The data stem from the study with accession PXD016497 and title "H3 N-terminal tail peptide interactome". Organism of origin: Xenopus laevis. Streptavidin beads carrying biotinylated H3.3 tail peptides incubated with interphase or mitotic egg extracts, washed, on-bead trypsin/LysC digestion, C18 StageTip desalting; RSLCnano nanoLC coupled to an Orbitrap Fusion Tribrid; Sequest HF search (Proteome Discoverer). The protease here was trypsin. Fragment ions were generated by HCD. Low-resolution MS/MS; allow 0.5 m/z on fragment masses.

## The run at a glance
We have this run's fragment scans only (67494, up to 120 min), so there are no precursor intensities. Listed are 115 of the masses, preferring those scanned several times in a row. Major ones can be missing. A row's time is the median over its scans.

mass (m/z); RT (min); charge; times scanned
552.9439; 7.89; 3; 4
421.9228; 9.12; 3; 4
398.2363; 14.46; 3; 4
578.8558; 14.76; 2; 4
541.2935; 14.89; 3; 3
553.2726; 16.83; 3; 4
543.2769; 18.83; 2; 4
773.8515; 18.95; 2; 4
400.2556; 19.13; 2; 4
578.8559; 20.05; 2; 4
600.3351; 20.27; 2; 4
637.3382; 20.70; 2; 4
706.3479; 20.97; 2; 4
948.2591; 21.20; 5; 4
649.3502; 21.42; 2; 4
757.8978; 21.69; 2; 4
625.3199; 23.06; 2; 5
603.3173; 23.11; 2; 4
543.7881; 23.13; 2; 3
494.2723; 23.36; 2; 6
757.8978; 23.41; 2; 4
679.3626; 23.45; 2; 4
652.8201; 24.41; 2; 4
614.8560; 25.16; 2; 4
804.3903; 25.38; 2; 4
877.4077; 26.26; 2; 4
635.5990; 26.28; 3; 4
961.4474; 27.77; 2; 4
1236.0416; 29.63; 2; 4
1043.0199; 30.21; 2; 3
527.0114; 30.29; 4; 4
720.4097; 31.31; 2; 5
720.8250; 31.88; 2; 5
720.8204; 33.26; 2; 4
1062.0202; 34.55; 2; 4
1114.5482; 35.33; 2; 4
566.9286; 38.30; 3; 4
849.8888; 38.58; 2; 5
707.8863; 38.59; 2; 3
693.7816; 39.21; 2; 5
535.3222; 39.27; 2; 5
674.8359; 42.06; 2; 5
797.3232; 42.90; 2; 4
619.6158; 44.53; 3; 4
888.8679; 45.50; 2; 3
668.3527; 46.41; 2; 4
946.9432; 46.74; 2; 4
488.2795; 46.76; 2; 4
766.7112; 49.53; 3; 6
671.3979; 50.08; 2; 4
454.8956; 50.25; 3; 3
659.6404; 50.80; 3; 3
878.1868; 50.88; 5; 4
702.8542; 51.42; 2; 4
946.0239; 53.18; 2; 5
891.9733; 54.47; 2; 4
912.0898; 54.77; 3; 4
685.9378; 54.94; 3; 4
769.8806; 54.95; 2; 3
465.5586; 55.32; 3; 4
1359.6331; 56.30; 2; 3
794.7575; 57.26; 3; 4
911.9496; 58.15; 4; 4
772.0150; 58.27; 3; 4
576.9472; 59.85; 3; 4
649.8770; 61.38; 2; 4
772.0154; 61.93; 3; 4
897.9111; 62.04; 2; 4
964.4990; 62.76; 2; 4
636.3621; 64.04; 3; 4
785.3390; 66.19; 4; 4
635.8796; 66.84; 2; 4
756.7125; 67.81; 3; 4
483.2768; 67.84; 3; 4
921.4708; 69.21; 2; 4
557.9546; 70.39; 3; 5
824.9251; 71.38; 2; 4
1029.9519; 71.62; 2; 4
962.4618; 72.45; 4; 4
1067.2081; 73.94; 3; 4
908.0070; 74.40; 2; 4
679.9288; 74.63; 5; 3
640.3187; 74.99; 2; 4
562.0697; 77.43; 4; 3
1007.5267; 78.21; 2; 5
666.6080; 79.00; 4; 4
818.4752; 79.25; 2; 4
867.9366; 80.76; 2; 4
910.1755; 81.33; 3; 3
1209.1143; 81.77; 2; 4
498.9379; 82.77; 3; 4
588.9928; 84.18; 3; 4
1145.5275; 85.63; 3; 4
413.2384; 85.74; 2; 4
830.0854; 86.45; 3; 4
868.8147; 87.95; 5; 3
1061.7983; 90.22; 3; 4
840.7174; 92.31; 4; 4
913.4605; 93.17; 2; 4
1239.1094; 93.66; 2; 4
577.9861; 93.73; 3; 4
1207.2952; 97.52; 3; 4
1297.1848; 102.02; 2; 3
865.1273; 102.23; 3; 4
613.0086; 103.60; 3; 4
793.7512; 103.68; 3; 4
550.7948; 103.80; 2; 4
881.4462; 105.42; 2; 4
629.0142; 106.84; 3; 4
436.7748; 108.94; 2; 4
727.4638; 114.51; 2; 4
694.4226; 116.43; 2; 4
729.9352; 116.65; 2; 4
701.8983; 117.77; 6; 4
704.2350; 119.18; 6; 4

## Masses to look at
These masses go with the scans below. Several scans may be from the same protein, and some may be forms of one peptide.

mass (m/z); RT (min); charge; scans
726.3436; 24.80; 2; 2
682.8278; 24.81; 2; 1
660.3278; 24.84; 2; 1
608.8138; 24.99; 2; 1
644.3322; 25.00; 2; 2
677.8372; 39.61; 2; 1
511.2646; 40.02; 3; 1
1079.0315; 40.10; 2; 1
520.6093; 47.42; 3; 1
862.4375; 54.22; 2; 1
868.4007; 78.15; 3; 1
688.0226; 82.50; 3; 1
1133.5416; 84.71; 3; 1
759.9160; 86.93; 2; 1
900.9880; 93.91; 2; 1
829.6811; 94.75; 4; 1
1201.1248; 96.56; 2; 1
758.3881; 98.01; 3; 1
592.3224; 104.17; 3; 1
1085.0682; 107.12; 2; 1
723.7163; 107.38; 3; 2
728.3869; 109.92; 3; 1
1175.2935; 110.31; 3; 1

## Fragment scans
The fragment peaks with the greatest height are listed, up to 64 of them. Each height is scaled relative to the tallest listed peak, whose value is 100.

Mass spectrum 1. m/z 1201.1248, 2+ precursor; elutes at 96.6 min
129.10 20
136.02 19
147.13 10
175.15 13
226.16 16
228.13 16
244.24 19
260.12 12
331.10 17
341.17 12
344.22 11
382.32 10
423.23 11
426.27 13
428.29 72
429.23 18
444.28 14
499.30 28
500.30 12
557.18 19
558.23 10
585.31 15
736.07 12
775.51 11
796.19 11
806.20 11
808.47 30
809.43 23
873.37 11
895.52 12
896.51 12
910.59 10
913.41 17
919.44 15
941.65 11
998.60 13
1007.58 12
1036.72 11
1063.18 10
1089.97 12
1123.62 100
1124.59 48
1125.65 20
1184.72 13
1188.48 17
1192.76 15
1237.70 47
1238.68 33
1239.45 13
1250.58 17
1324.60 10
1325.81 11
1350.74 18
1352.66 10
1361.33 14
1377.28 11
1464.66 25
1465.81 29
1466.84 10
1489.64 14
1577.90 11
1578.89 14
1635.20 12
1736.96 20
What each peak is:
175.15,y_1 +R
428.29,y_4 +PVG
499.30,y_5 +A
808.47,y_8 +PVL
895.52,y_9 +S
1123.62,y_11 +PM
1237.70,y_12 +N
1350.74,y_13 +L
1464.66,y_14 +N
1577.90,y_15 +L
129.10,b_2 +GA
260.12,b_3 +M
331.10,b_4 +A
919.44,b_10-H2O
1489.64,b_15-NH3
1250.58,a_13
136.02,imm Y
429.23,y_4 isotope
500.30,y_5 isotope
1124.59,y_11 isotope
1238.68,y_12 isotope
Matches:
- GAMAATYSALNLNPMSPVLAPVGR | confident
From: Ribosomal protein S6 kinase (rps6ka3.L, Q9PTN1)

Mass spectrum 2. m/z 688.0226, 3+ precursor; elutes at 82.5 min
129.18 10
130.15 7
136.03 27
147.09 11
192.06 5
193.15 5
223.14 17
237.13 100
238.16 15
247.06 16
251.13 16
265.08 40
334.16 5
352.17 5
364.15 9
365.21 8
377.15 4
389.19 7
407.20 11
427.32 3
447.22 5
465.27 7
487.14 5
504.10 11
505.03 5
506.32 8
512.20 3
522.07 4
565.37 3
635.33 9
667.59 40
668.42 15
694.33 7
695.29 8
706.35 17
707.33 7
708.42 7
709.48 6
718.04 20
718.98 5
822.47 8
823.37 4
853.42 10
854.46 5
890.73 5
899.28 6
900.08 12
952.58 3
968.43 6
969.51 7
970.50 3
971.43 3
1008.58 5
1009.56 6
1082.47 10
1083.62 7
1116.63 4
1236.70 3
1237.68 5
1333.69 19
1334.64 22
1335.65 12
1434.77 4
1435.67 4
What each peak is:
147.09,y_1 +K
565.37,y_5
694.33,y_6 +E
822.47,y_7 +K
1008.58,y_8 +W
1236.70,y_10 +DL
1333.69,y_11 +P
667.59,y_11++
1434.77,y_12 +T
718.04,y_12++
265.08,b_2 +TY
352.17,b_3 +S
129.18,y_1-H2O
447.22,y_4-NH3
247.06,b_2-H2O
334.16,b_3-H2O
237.13,a_2
407.20,y_10-H2O+++ or y_10-NH3+++
136.03,imm Y
823.37,y_7 isotope
1435.67,y_12 isotope
Matches:
- TYSYLTPDLWKETVFAK | confident
From: Small ribosomal subunit protein uS5 (rps2.L, Q7T0R9)

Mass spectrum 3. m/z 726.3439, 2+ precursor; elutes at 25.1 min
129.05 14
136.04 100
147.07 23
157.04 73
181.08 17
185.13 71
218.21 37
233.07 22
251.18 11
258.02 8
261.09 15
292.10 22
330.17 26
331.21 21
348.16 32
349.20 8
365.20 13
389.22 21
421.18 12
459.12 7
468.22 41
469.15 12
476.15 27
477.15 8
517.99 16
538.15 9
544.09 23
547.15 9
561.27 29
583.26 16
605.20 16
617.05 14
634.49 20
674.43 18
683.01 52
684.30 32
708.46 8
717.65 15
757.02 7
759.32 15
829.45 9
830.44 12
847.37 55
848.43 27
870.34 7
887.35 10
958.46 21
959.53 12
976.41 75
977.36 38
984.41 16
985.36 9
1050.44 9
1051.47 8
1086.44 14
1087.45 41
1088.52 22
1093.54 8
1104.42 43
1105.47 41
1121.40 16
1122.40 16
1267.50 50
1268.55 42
What each peak is:
147.07,y_1 +K
218.21,y_2 +A
331.21,y_3 +L
468.22,y_4 +H
583.26,y_5 +D
684.30,y_6 +T
847.37,y_7 +Y
976.41,y_8 +E
1104.42,y_9 +Q
1267.50,y_10 +Y
634.49,y_10++
683.01,y_11++ +P
185.13,b_2 +SP
348.16,b_3 +Y
476.15,b_4 +Q
605.20,b_5 +E
984.41,b_8 +YTD
1121.40,b_9 +H
561.27,b_9++
129.05,y_1-H2O
1086.44,y_9-H2O
1087.45,y_9-NH3
330.17,b_3-H2O
459.12,b_4-NH3
157.04,a_2
1093.54,a_9
136.04,imm Y
469.15,y_4 isotope
477.15,b_4 isotope
848.43,y_7 isotope
977.36,y_8 isotope
985.36,b_8 isotope
1088.52,y_9-NH3 isotope
1268.55,y_10 isotope
Matches:
- SPYQEYTDHLAK | confident
From: Small ribosomal subunit protein uS5 (rps2.L, Q7T0R9)

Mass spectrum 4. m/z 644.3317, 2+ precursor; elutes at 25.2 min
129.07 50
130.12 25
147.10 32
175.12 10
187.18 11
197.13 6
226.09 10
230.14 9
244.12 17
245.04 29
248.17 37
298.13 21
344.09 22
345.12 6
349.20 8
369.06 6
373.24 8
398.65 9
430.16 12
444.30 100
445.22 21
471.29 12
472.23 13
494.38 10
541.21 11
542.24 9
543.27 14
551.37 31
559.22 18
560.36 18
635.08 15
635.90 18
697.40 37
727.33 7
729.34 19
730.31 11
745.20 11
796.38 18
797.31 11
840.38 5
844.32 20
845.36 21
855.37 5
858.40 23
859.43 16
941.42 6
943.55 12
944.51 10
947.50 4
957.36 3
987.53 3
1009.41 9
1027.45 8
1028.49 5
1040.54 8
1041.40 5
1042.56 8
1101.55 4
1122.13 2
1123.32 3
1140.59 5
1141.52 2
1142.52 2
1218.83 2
What each peak is:
147.10,y_1 +K
248.17,y_2 +T
444.30,y_4 +PV
543.27,y_5 +V
729.34,y_6 +W
858.40,y_7 +E
1101.55,y_9 +DK
551.37,y_9++
187.18,b_2 +AD
430.16,b_4 +DK
559.22,b_5 +E
745.20,b_6 +W
373.24,b_6++
844.32,b_7 +V
941.42,b_8 +P
471.29,b_8++
1040.54,b_9 +V
1141.52,b_10 +T
129.07,y_1-H2O
230.14,y_2-H2O
840.38,y_7-H2O
541.21,b_5-H2O
727.33,b_6-H2O
445.22,y_4 isotope
730.31,y_6 isotope
859.43,y_7 isotope
1041.40,b_9 isotope
1142.52,b_10 isotope
Matches:
- ADDKEWVPVTK | confident
From: Small ribosomal subunit protein uS5 (rps2.L, Q7T0R9)

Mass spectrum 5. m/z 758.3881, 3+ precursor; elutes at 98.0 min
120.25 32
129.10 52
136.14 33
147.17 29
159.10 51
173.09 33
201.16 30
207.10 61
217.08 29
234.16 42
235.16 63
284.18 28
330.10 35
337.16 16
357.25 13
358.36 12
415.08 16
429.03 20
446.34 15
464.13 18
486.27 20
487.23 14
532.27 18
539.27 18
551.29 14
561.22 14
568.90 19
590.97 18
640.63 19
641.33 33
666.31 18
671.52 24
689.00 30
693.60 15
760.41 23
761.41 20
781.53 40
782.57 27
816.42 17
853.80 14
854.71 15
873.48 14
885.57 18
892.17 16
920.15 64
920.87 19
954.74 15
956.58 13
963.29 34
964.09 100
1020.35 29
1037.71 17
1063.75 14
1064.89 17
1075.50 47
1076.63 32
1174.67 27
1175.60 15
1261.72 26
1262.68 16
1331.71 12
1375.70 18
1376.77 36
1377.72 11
What each peak is:
147.17,y_1 +K
234.16,y_2 +S
446.34,y_4 +LV
561.22,y_5 +D
760.41,y_7 +AK
873.48,y_8 +I
1075.50,y_10 +SD
1174.67,y_11 +V
1261.72,y_12 +S
1375.70,y_13 +N
781.53,y_14++ +W
920.15,y_17++ +GGY
963.29,y_18++ +S
1063.75,y_20++ +SL
235.16,b_2 +FS
129.10,y_1-H2O
671.52,y_6-H2O
330.10,b_3-H2O
590.97,b_11-H2O++
207.10,a_2
217.08,b_2-H2O or y_2-NH3
1020.35,y_19++ or b_19++
120.25,imm F
136.14,imm Y
159.10,imm W
1076.63,y_10 isotope
1175.60,y_11 isotope
1262.68,y_12 isotope
Matches:
- FSLSGGYWNSVSDIAKDLVSK | confident
From: Ribosomal protein S6 kinase (rps6ka3.L, Q9PTN1)

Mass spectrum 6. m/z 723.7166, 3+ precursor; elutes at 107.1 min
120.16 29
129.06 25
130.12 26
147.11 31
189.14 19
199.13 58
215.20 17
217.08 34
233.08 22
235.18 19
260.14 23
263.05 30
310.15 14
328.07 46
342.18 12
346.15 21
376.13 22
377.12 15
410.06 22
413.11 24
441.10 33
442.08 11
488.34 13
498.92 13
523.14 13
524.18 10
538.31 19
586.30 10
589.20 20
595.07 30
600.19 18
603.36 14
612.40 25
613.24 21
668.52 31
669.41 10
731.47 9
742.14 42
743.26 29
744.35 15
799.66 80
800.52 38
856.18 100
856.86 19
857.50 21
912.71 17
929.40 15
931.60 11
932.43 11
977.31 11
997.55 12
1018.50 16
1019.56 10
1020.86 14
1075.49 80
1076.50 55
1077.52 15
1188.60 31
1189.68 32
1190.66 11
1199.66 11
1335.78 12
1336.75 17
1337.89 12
What each peak is:
147.11,y_1 +K
260.14,y_2 +L
488.34,y_4 +EV
603.36,y_5 +D
731.47,y_6 +K
931.60,y_8 +SL
1018.50,y_9 +S
1075.49,y_10 +G
538.31,y_10++
1188.60,y_11 +L
595.07,y_11++
1335.78,y_12 +F
668.52,y_12++
742.14,y_13++ +F
799.66,y_14++ +D
856.18,y_15++ +I
912.71,y_16++ +I
977.31,y_17++ +E
1020.86,y_18++ +S
217.08,b_2 +ES
346.15,b_3 +E
129.06,y_1-H2O
342.18,y_3-NH3
328.07,b_3-H2O
441.10,b_4-H2O
189.14,a_2
120.16,imm F
442.08,b_4-H2O isotope
1019.56,y_9 isotope
1076.50,y_10 isotope
Matches:
- ESEIIDFFLGSSLKDEVLK | confident
From: a variant or close relative of Small ribosomal subunit protein uS5 (rps2.L, Q7T0R9)

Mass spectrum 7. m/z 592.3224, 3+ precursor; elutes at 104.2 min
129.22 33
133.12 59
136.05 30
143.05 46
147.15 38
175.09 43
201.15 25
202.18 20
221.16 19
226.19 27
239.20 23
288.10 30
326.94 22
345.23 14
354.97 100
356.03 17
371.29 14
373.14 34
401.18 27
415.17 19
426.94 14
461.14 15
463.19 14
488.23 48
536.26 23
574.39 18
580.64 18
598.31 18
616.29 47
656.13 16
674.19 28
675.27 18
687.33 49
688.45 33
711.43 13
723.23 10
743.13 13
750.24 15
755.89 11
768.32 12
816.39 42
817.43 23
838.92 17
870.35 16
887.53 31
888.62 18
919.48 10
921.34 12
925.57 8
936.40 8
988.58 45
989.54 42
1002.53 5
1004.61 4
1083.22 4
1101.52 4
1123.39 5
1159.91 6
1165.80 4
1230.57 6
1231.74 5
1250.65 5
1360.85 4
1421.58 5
What each peak is:
175.09,y_1 +R
288.10,y_2 +L
401.18,y_3 +L
201.15,y_3++
488.23,y_4 +S
616.29,y_5 +Q
687.33,y_6 +A
816.39,y_7 +E
887.53,y_8 +A
988.58,y_9 +T
1101.52,y_10 +L
674.19,b_6
580.64,b_11++
598.31,y_5-H2O
1230.57,y_11-H2O
143.05,a_2
870.35,b_8-H2O or y_8-NH3
817.43,y_7 isotope
888.62,y_8 isotope
1231.74,y_11-H2O isotope
Matches:
- LGMPQFLTAEAQSLLR | confident
From: a variant or close relative of Ribosomal protein S6 kinase (rps6ka3.L, Q9PTN1)

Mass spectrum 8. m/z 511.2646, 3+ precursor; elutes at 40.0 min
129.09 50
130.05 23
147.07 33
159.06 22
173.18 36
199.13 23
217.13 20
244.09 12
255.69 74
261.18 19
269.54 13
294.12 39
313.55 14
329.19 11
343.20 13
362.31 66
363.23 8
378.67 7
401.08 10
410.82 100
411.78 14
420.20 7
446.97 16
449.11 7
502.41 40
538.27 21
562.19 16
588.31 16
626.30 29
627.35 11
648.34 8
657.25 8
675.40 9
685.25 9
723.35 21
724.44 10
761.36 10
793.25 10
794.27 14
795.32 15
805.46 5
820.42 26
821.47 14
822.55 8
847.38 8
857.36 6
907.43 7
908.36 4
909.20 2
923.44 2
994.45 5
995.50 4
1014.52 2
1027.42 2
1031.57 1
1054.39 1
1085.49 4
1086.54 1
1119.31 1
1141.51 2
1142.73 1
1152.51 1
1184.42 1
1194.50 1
What each peak is:
147.07,y_1 +K
261.18,y_2 +N
562.19,y_4 +DW
675.40,y_5 +I
847.38,y_7 +AT
994.45,y_8 +F
1141.51,y_9 +F
294.12,b_2 +RH
538.27,b_4 +PF
269.54,b_4++
685.25,b_5 +F
343.20,b_5++
378.67,b_6++ +A
857.36,b_7 +T
1085.49,b_9 +ID
244.09,y_2-NH3
657.25,y_5-H2O
420.20,b_7-H2O++
129.09,a_1 or y_1-H2O
159.06,imm W
1086.54,b_9 isotope
Matches:
- RHPFFATIDWNK | confident
From: a variant or close relative of Ribosomal protein S6 kinase (rps6ka3.L, Q9PTN1)

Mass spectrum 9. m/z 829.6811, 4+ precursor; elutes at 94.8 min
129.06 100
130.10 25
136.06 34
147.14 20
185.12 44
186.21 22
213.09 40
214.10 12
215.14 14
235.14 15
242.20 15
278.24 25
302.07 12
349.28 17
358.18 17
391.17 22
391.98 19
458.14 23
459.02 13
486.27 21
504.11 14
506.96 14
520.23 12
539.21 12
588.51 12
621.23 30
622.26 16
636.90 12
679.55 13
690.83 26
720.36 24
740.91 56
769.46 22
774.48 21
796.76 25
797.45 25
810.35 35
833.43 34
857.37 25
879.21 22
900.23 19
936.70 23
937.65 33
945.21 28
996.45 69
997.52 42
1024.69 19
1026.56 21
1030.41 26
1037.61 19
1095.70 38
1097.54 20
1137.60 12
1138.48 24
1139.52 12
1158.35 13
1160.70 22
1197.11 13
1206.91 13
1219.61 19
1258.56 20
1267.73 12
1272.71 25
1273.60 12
What each peak is:
147.14,y_1 +K
278.24,y_2 +M
391.17,y_3 +L
520.23,y_4 +E
621.23,y_5 +T
720.36,y_6 +V
833.43,y_7 +L
996.45,y_8 +Y
1095.70,y_9 +V
1258.56,y_10 +Y
1197.11,y_20++
486.27,b_4
810.35,b_7 +PNI
1137.60,b_10 +ITL
690.83,b_12++ +KD
1160.70,b_20++
129.06,y_1-H2O
458.14,a_4
349.28,b_6++ or b_3
136.06,imm Y
997.52,y_8 isotope
Matches:
- YGQHPNIITLKDVYDDGKYVYLVTELMK | confident
From: Ribosomal protein S6 kinase (rps6ka3.L, Q9PTN1)

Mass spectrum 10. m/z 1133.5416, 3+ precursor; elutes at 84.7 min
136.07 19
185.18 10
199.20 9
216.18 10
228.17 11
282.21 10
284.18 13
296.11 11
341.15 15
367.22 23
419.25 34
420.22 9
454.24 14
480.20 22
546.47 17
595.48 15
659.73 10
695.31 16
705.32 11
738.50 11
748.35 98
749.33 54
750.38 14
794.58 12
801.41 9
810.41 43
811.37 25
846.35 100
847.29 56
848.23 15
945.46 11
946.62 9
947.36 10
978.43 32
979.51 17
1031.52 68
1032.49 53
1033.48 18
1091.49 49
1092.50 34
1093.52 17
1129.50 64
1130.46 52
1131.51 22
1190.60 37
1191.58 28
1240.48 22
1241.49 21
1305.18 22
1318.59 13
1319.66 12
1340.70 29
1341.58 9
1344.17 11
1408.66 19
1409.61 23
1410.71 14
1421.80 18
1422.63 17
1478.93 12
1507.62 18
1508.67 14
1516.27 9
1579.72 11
What each peak is:
419.25,y_3 +PFR
749.33,y_5 +YS(ph)
846.35,y_6 +P
945.46,y_7 +V
1032.49,y_8 +S
1129.50,y_9 +P
1507.62,y_12 +SYQ
296.11,b_3 +ASH
367.22,b_4 +A
480.20,b_5 +L
284.18,b_6++ +S
695.31,b_7 +Q
810.41,b_8 +D
454.24,b_9++ +P
978.43,b_10 +A
1091.49,b_11 +I
546.47,b_11++
1190.60,b_12 +V
1318.59,b_13 +Q
748.35,y_6-H3PO4
1031.52,y_9-H3PO4
1240.48,y_10-NH3
1409.61,y_12-H3PO4
705.32,y_12-H3PO4++
794.58,b_16-H2O++
136.07,imm Y
420.22,y_3 isotope
750.38,y_5 isotope
811.37,b_8 isotope
847.29,y_6 isotope
979.51,b_10 isotope
1033.48,y_8 isotope
1092.50,b_11 isotope
1130.46,y_9 isotope
1191.58,b_12 isotope
1241.49,y_10-NH3 isotope
1319.66,b_13 isotope
1410.71,y_12-H3PO4 isotope
1508.67,y_12 isotope
Matches:
- ASHALSQDPAIVQSSLGSAASYQPSVPYS(ph)PFR | confident
From: Protein LSM14 homolog B-B (lsm14b-b, Q498K9)

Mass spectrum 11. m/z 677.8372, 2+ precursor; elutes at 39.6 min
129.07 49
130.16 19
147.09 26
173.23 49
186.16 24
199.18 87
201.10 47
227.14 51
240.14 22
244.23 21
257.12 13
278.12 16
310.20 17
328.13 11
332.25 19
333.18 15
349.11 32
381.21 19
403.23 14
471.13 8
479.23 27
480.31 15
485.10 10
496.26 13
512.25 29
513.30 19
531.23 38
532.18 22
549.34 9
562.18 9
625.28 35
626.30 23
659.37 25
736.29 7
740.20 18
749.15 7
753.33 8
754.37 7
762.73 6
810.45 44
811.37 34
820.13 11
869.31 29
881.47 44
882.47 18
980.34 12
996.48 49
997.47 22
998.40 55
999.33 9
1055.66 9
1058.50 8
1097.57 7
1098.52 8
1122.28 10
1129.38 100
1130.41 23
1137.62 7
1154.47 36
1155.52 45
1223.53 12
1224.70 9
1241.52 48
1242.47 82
What each peak is:
147.09,y_1 +K
278.12,y_2 +M
349.11,y_3 +A
512.25,y_4 +Y
625.28,y_5 +L
753.33,y_6 +Q
810.45,y_7 +G
881.47,y_8 +A
996.48,y_9 +D
1097.57,y_10 +T
549.34,y_10++
1154.47,y_11 +G
1241.52,y_12 +S
201.10,b_2 +IS
129.07,y_1-H2O
736.29,y_6-NH3
1137.62,y_11-NH3
1223.53,y_12-H2O
240.14,b_3-H2O
173.23,a_2
882.47,y_8 isotope
997.47,y_9 isotope
1224.70,y_12-H2O isotope
Matches:
- ISGTDAGQLYAMK | confident
From: Ribosomal protein S6 kinase (rps6ka3.L, Q9PTN1)

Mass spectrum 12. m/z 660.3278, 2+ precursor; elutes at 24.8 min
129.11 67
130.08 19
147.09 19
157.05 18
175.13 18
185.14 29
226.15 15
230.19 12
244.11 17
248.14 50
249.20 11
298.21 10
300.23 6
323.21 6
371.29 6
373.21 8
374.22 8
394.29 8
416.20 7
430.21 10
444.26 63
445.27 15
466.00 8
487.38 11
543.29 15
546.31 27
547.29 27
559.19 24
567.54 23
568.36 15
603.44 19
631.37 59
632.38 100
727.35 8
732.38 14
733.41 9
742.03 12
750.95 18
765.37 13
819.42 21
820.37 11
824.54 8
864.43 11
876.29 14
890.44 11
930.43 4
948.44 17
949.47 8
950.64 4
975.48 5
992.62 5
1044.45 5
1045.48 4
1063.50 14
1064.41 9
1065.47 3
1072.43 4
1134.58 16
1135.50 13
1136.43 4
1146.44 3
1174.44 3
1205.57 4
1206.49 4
Relative to scan 4, the neutral mass is about 31.99 Da heavier. The peaks in common include that scan's b_4, b_5, y_1, y_2, y_4 and y_5. Shifted by that mass, divided by the ion's charge: that scan's b_7 to 876.29, b_8++ to 487.38, b_9 to 1072.43, y_7 to 890.44, y_9++ to 567.54.
What each peak is:
147.09,y_1 +K
248.14,y_2 +T
444.26,y_4 +PV
543.29,y_5 +V
890.44,y_7 +EW(diox)
567.54,y_9++ +DK
430.21,b_4
559.19,b_5 +E
876.29,b_7 +W(diox)V
487.38,b_8++ +P
1072.43,b_9 +V
129.11,y_1-H2O
230.19,y_2-H2O
1044.45,a_9
445.27,y_4 isotope
Matches:
- ADDKEW(diox)VPVTK | probable
From: Small ribosomal subunit protein uS5 (rps2.L, Q7T0R9)

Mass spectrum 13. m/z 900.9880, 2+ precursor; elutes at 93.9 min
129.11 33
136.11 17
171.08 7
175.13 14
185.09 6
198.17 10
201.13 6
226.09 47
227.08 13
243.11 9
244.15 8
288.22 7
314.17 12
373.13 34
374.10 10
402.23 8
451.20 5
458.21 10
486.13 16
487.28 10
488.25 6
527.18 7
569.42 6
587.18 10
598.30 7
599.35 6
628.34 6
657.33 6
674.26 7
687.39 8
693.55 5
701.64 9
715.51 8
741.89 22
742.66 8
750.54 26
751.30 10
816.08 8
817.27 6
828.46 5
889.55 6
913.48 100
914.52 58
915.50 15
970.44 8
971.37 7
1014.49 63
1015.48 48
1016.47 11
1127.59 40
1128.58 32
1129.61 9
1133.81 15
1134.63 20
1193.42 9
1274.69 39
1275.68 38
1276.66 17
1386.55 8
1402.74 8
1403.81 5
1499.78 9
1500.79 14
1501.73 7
What each peak is:
175.13,y_1 +R
288.22,y_2 +L
488.25,y_4 +SL
687.39,y_6 +AQ
913.48,y_8 +PE
1014.49,y_9 +T
1127.59,y_10 +L
1274.69,y_11 +F
1402.74,y_12 +Q
1499.78,y_13 +P
750.54,y_13++
816.08,y_14++ +M
171.08,b_2 +LG
527.18,b_5 +MPQ
674.26,b_6 +F
598.30,y_5-H2O
657.33,b_6-NH3
914.52,y_8 isotope
1015.48,y_9 isotope
1128.58,y_10 isotope
1275.68,y_11 isotope
1403.81,y_12 isotope
Matches:
- LGMPQFLTPEAQSLLR | confident
From: Ribosomal protein S6 kinase (rps6ka3.L, Q9PTN1)

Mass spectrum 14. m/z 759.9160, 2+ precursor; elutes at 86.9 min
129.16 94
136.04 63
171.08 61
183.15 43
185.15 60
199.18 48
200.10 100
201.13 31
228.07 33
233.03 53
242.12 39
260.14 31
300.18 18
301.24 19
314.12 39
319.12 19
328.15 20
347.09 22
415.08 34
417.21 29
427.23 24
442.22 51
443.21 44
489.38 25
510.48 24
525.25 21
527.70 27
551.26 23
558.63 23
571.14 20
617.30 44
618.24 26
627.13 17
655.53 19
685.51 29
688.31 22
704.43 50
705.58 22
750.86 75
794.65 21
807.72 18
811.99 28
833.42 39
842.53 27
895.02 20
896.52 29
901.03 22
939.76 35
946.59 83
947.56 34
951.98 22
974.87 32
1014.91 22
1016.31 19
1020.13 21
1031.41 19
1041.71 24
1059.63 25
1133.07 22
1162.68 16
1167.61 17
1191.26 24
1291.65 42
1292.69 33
What each peak is:
260.14,y_2 +LK
617.30,y_5 +PLF
704.43,y_6 +S
833.42,y_7 +E
417.21,y_7++
946.59,y_8 +I
1059.63,y_9 +I
1291.65,y_11 +CE
228.07,b_2 +QV
242.12,y_2-H2O
314.12,b_3-NH3
442.22,b_4-H2O
200.10,a_2
750.86,precursor-H2O++
705.58,y_6 isotope
947.56,y_8 isotope
1292.69,y_11 isotope
Matches:
- QVCEIIESPLFLK | confident
From: COP9 signalosome complex subunit 6 (cops6, Q6NUC2)

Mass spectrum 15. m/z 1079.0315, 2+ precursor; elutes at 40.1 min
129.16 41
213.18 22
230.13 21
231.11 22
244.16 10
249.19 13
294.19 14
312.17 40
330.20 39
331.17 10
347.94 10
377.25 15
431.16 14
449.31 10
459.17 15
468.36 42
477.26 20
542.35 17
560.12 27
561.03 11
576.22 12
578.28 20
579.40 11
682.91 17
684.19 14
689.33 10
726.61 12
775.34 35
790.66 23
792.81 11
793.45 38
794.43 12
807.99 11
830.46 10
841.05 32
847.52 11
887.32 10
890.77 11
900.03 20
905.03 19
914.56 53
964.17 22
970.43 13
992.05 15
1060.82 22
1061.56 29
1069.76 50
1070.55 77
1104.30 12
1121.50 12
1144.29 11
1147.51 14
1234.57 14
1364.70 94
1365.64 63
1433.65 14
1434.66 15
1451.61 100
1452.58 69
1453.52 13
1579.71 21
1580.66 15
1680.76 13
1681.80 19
Compared with scan 3, the neutral mass is about 705.38 Da heavier. Recurring here: scan 3's y_4, y_7 and y_11++.
What each peak is:
468.36,y_4
847.52,y_7 +YTD
1364.70,y_11
682.91,y_11++
1451.61,y_12 +S
726.61,y_12++
1579.71,y_13 +K
790.66,y_13++
1680.76,y_14 +T
841.05,y_14++
914.56,y_15++ +F
964.17,y_16++ +V
231.11,b_2 +ET
330.20,b_3 +V
477.26,b_4 +F
578.28,b_5 +T
793.45,b_7 +KS
129.16,y_1-H2O
830.46,y_7-NH3
1433.65,y_12-H2O
1434.66,y_12-NH3
213.18,b_2-H2O
312.17,b_3-H2O
459.17,b_4-H2O
689.33,b_6-NH3
775.34,b_7-H2O
449.31,a_4
1069.76,precursor-H2O++
794.43,b_7 isotope
1365.64,y_11 isotope
1452.58,y_12 isotope
1580.66,y_13 isotope
Matches:
- ETVFTKSPYQEYTDHLAK | confident
From: a variant or close relative of Small ribosomal subunit protein uS5 (rps2.L, Q7T0R9)

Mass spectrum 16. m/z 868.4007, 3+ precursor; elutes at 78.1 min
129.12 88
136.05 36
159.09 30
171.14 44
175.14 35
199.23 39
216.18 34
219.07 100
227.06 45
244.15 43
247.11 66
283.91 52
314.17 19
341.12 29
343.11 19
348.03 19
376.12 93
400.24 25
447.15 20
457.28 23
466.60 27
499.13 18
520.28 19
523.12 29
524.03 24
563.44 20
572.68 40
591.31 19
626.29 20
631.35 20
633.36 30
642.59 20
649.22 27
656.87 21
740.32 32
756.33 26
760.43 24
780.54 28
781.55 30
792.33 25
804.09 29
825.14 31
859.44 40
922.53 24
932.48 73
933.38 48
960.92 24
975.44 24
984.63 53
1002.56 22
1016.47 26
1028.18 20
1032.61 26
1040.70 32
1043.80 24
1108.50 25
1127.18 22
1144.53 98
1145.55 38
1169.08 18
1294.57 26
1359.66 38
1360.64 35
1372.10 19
What each peak is:
520.28,y_4
633.36,y_5 +I
932.48,y_8 +PSD
1144.53,y_10 +PD
1359.66,y_13 +GGT
781.55,y_15++ +TT
984.63,y_18++ +GWY
656.87,y_18+++
247.11,b_2 +DM
376.12,b_3 +E
523.12,b_4 +F
129.12,y_1-H2O
975.44,y_18-H2O++
219.07,a_2
348.03,a_3
136.05,imm Y
159.09,imm W
933.38,y_8 isotope
1145.55,y_10 isotope
1360.64,y_13 isotope
Matches:
- DMEFLGWYTTGGTPDPSDIHVHK | confident
From: COP9 signalosome complex subunit 6 (cops6, Q6NUC2)

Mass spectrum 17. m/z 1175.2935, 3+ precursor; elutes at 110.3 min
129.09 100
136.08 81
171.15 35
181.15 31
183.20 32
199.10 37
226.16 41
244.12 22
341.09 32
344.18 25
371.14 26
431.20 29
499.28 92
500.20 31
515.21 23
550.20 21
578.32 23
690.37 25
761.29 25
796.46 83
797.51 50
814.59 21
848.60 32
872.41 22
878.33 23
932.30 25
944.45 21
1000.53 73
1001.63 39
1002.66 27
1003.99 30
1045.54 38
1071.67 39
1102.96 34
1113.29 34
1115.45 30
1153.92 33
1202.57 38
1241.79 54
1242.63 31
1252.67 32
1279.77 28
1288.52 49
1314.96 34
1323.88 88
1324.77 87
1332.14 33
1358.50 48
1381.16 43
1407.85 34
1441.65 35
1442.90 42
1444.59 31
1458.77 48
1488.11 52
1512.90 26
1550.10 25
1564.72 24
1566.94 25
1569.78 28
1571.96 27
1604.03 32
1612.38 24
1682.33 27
What each peak is:
499.28,y_4
796.46,y_7 +PSI
1000.53,y_9 +GF
1071.67,y_10 +A
1241.79,y_12 +GL
1441.65,y_14 +SL
1512.90,y_15 +A
1045.54,y_20++
1202.57,y_23++ +SLL
1252.67,y_24++ +T
1288.52,y_25++ +A
1323.88,y_26++ +A
1444.59,y_28++ +QL
1488.11,y_29++ +S
1569.78,y_30++ +Y
550.20,b_5
878.33,b_8 +SQL
761.29,b_15++
129.09,y_1-H2O
1566.94,y_16-NH3
932.30,b_9-NH3
136.08,imm Y
500.20,y_4 isotope
797.51,y_7 isotope
1001.63,y_9 isotope
1242.63,y_12 isotope
Matches:
- GMPTYSQLAATSLLSQQYAASLGLAGFPSIPVRK | probable
From: Protein LSM14 homolog B-B (lsm14b-b, Q498K9)

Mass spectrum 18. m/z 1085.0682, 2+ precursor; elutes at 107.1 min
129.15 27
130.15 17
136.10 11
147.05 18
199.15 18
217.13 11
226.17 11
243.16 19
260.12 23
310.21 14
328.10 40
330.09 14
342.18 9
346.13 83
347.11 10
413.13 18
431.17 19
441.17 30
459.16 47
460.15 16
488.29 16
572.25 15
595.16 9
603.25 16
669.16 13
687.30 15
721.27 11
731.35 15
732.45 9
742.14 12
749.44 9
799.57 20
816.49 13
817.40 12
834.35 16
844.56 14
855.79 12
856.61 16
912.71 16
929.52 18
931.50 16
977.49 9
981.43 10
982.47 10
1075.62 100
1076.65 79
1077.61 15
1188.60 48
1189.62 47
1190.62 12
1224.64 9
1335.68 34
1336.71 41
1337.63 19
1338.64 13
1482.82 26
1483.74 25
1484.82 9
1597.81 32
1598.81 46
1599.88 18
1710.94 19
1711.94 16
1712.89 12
The same neutral mass as scan 6, at another charge and at about the same time. The peaks in common include scan 6's y_8, y_10, y_11, y_12, y_13++, y_14++, y_16++ and y_17++.
What each peak is:
147.05,y_1 +K
260.12,y_2 +L
488.29,y_4 +EV
603.25,y_5 +D
731.35,y_6 +K
844.56,y_7 +L
931.50,y_8 +S
1075.62,y_10 +GS
1188.60,y_11 +L
1335.68,y_12 +F
1482.82,y_13 +F
742.14,y_13++
1597.81,y_14 +D
799.57,y_14++
1710.94,y_15 +I
912.71,y_16++ +I
977.49,y_17++ +E
217.13,b_2 +ES
346.13,b_3 +E
459.16,b_4 +I
572.25,b_5 +I
687.30,b_6 +D
834.35,b_7 +F
981.43,b_8 +F
129.15,y_1-H2O
243.16,y_2-NH3
342.18,y_3-NH3
199.15,b_2-H2O
328.10,b_3-H2O
441.17,b_4-H2O
816.49,b_7-H2O
431.17,a_4
460.15,b_4 isotope
732.45,y_6 isotope
1076.65,y_10 isotope
1483.74,y_13 isotope
1711.94,y_15 isotope
Matches:
- ESEIIDFFLGSSLKDEVLK | confident
From: a variant or close relative of Small ribosomal subunit protein uS5 (rps2.L, Q7T0R9)

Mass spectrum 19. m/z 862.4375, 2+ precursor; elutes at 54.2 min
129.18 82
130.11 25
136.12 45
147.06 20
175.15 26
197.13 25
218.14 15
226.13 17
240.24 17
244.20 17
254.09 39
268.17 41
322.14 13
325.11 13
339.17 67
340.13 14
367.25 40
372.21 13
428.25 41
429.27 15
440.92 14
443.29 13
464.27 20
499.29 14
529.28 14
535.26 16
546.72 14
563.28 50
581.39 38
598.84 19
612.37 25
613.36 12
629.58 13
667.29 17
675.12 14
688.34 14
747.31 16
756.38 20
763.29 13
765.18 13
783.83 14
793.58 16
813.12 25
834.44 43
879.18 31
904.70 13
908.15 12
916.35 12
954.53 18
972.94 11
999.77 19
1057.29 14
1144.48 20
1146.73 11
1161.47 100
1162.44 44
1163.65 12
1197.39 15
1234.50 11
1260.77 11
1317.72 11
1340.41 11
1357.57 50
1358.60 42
What each peak is:
147.06,y_1 +K
667.29,y_5
879.18,y_7 +PD
1161.47,y_10 +PNA
581.39,y_10++
1357.57,y_12 +PV
813.12,y_15++ +PGL
197.13,b_2 +VP
254.09,b_3 +G
367.25,b_4 +L
464.27,b_5 +P
563.28,b_6 +V
765.18,y_6-NH3
1144.48,y_10-NH3
756.38,b_8-H2O
226.13,a_3
339.17,a_4
535.26,a_6
136.12,imm Y
1162.44,y_10 isotope
1358.60,y_12 isotope
Matches:
- VPGLPVPNAPDNQYDK | confident
From: a variant or close relative of protein kinase C (XELAEV_18023746mg, A0A974HPC6)

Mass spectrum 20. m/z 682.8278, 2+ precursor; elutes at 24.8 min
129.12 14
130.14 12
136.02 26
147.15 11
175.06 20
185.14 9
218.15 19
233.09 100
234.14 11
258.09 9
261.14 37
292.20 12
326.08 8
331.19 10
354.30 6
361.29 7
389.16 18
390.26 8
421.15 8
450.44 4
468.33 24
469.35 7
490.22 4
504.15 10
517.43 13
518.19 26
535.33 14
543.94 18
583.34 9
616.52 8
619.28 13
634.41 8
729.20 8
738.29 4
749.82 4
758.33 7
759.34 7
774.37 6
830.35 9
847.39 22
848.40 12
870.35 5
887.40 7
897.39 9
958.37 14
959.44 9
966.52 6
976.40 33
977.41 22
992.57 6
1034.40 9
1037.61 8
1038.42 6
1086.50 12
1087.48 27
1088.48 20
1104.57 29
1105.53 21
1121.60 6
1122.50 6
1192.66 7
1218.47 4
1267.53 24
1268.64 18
Relative to scan 3, the neutral mass is about 87.03 Da lighter. Recurring here: that scan's y_3, y_4, y_5, y_7, y_8, y_9, y_10 and y_10++. Moved by the same mass: scan 3's b_3 to 261.14 (b_2 here), b_4 to 389.16 (b_3 here), b_5 to 518.19 (b_4 here), b_8 to 897.39 (b_7 here), b_9 to 1034.40 (b_8 here).
What each peak is:
147.15,y_1 +K
218.15,y_2 +A
331.19,y_3 +L
468.33,y_4 +H
583.34,y_5 +D
292.20,y_5++
847.39,y_7 +YT
976.40,y_8 +E
1104.57,y_9 +Q
1267.53,y_10 +Y
634.41,y_10++
261.14,b_2 +PY
389.16,b_3 +Q
518.19,b_4 +E
897.39,b_7 +YTD
1034.40,b_8 +H
1218.47,b_10 +LA
129.12,y_1-H2O
830.35,y_7-NH3
958.37,y_8-H2O
1086.50,y_9-H2O
1087.48,y_9-NH3
543.94,y_9-H2O++
233.09,a_2
361.29,a_3
490.22,a_4
136.02,imm Y
469.35,y_4 isotope
848.40,y_7 isotope
977.41,y_8 isotope
1088.48,y_9-NH3 isotope
1105.53,y_9 isotope
1268.64,y_10 isotope
Matches:
- PYQEYTDHLAK | confident
From: Small ribosomal subunit protein uS5 (rps2.L, Q7T0R9)

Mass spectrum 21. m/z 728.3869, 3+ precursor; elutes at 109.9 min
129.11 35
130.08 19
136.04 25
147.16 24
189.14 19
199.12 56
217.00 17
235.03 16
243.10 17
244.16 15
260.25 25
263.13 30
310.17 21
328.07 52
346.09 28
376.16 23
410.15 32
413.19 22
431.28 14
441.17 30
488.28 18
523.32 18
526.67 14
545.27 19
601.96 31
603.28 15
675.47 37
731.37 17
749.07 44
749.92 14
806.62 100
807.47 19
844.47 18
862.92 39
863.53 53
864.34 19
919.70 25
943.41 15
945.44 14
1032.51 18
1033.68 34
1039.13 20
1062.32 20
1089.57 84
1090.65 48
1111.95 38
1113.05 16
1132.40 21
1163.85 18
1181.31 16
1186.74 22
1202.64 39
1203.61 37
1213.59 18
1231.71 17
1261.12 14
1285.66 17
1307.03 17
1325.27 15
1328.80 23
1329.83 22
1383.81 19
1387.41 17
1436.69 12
What each peak is:
147.16,y_1 +K
260.25,y_2 +L
488.28,y_4 +EV
603.28,y_5 +D
731.37,y_6 +K
844.47,y_7 +L
945.44,y_8 +T
1032.51,y_9 +S
1089.57,y_10 +G
545.27,y_10++
1202.64,y_11 +L
601.96,y_11++
675.47,y_12++ +F
749.07,y_13++ +F
806.62,y_14++ +D
862.92,y_15++ +I
919.70,y_16++ +I
217.00,b_2 +ES
346.09,b_3 +E
129.11,y_1-H2O
243.10,y_2-NH3
199.12,b_2-H2O
328.07,b_3-H2O
441.17,b_4-H2O
189.14,a_2
1090.65,y_10 isotope
1203.61,y_11 isotope
Matches:
- ESEIIDFFLGSTLKDEVLK | confident
From: Small ribosomal subunit protein uS5 (rps2.L, Q7T0R9)

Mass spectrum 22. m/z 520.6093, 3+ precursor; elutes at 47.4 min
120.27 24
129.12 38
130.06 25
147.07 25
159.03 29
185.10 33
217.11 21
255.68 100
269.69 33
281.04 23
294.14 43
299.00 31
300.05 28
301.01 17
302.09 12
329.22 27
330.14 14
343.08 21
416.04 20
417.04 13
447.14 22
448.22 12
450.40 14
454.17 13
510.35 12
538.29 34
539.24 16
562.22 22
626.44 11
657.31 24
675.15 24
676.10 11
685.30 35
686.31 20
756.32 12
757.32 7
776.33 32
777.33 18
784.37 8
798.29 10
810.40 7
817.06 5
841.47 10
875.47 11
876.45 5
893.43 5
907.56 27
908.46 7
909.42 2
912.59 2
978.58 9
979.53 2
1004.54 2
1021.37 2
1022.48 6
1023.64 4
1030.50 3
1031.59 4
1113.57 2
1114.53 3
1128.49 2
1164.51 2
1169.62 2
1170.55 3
What each peak is:
147.07,y_1 +K
447.14,y_3 +WN
562.22,y_4 +D
675.15,y_5 +I
776.33,y_6 +T
875.47,y_7 +V
1022.48,y_8 +F
1169.62,y_9 +F
294.14,b_2 +RH
538.29,b_4 +PF
269.69,b_4++
685.30,b_5 +F
343.08,b_5++
784.37,b_6 +V
1113.57,b_9 +TID
1004.54,y_8-H2O
129.12,a_1
657.31,y_5-H2O or a_5
159.03,imm W
539.24,b_4 isotope
676.10,y_5 isotope
686.31,b_5 isotope
777.33,y_6 isotope
876.45,y_7 isotope
1023.64,y_8 isotope
Matches:
- RHPFFVTIDWNK | confident
From: Ribosomal protein S6 kinase (rps6ka3.L, Q9PTN1)

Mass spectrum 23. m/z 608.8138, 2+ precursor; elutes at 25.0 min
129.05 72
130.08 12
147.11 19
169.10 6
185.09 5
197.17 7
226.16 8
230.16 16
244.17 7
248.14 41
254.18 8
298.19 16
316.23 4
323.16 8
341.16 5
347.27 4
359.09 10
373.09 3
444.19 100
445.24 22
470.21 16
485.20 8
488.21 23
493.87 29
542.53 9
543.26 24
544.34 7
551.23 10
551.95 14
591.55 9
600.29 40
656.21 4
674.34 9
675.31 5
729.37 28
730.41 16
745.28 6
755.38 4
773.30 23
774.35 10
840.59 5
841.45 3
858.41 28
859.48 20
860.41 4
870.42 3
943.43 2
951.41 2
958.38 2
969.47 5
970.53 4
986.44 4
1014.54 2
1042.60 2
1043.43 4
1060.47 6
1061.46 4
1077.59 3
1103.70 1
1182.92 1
Compared with scan 4, this peptide measures about 71.04 Da lighter. Recurring here: scan 4's y_1, y_2, y_4, y_5, y_6, y_7 and y_9++. Moved by the same mass: scan 4's b_4 to 359.09 (b_3 here), b_5 to 488.21 (b_4 here), b_6 to 674.34 (b_5 here), b_7 to 773.30 (b_6 here), b_8 to 870.42 (b_7 here).
What each peak is:
147.11,y_1 +K
248.14,y_2 +T
347.27,y_3 +V
444.19,y_4 +P
543.26,y_5 +V
729.37,y_6 +W
858.41,y_7 +E
986.44,y_8 +K
493.87,y_8++
551.23,y_9++ +D
359.09,b_3 +DDK
488.21,b_4 +E
674.34,b_5 +W
773.30,b_6 +V
870.42,b_7 +P
129.05,y_1-H2O
230.16,y_2-H2O
341.16,b_3-H2O
470.21,b_4-H2O
656.21,b_5-H2O
755.38,b_6-H2O
951.41,b_8-H2O
745.28,a_6
445.24,y_4 isotope
544.34,y_5 isotope
730.41,y_6 isotope
774.35,b_6 isotope
Matches:
- DDKEWVPVTK | confident
From: Small ribosomal subunit protein uS5 (rps2.L, Q7T0R9)

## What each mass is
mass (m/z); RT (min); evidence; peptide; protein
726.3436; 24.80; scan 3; SPYQEYTDHLAK; rps2.L
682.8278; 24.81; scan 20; PYQEYTDHLAK; rps2.L
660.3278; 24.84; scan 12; ADDKEW(diox)VPVTK; rps2.L
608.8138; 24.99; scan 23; DDKEWVPVTK; rps2.L
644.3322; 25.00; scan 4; ADDKEWVPVTK; rps2.L
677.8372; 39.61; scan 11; ISGTDAGQLYAMK; rps6ka3.L
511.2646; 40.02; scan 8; RHPFFATIDWNK; a variant or close relative of rps6ka3.L
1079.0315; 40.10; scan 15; ETVFTKSPYQEYTDHLAK; a variant or close relative of rps2.L
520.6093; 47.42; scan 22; RHPFFVTIDWNK; rps6ka3.L
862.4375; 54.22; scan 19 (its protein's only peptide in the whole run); VPGLPVPNAPDNQYDK; a variant or close relative of protein kinase C (A0A974HPC6) (rests on one peptide)
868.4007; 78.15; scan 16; DMEFLGWYTTGGTPDPSDIHVHK; cops6
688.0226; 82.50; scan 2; TYSYLTPDLWKETVFAK; rps2.L
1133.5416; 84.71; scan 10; ASHALSQDPAIVQSSLGSAASYQPSVPYS(ph)PFR; lsm14b-b
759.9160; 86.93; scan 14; QVCEIIESPLFLK; cops6
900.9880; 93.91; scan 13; LGMPQFLTPEAQSLLR; rps6ka3.L
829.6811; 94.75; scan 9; YGQHPNIITLKDVYDDGKYVYLVTELMK; rps6ka3.L
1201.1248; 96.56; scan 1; GAMAATYSALNLNPMSPVLAPVGR; rps6ka3.L
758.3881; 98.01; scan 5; FSLSGGYWNSVSDIAKDLVSK; rps6ka3.L
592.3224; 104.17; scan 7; LGMPQFLTAEAQSLLR; a variant or close relative of rps6ka3.L
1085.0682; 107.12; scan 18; ESEIIDFFLGSSLKDEVLK; a variant or close relative of rps2.L
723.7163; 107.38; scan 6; ESEIIDFFLGSSLKDEVLK; a variant or close relative of rps2.L
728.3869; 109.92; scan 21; ESEIIDFFLGSTLKDEVLK; rps2.L
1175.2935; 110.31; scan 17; GMPTYSQLAATSLLSQQYAASLGLAGFPSIPVRK; lsm14b-b

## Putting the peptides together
- Scans 1, 5, 7, 8, 9, 11, 13 and 22: 8 peptides of Ribosomal protein S6 kinase (rps6ka3.L, Q9PTN1) or of its close relatives.
- Scans 2, 3, 4, 6, 12, 15, 18, 20, 21 and 23: 8 peptides of Small ribosomal subunit protein uS5 (rps2.L, Q7T0R9) or of its close relatives.
- Scans 10 and 17: 2 peptides of Protein LSM14 homolog B-B (lsm14b-b, Q498K9). These scans cover residues 83-148 of its 380 residues.
- Scans 14 and 16: 2 peptides of COP9 signalosome complex subunit 6 (cops6, Q6NUC2). These scans cover residues 109-144 of its 318 residues.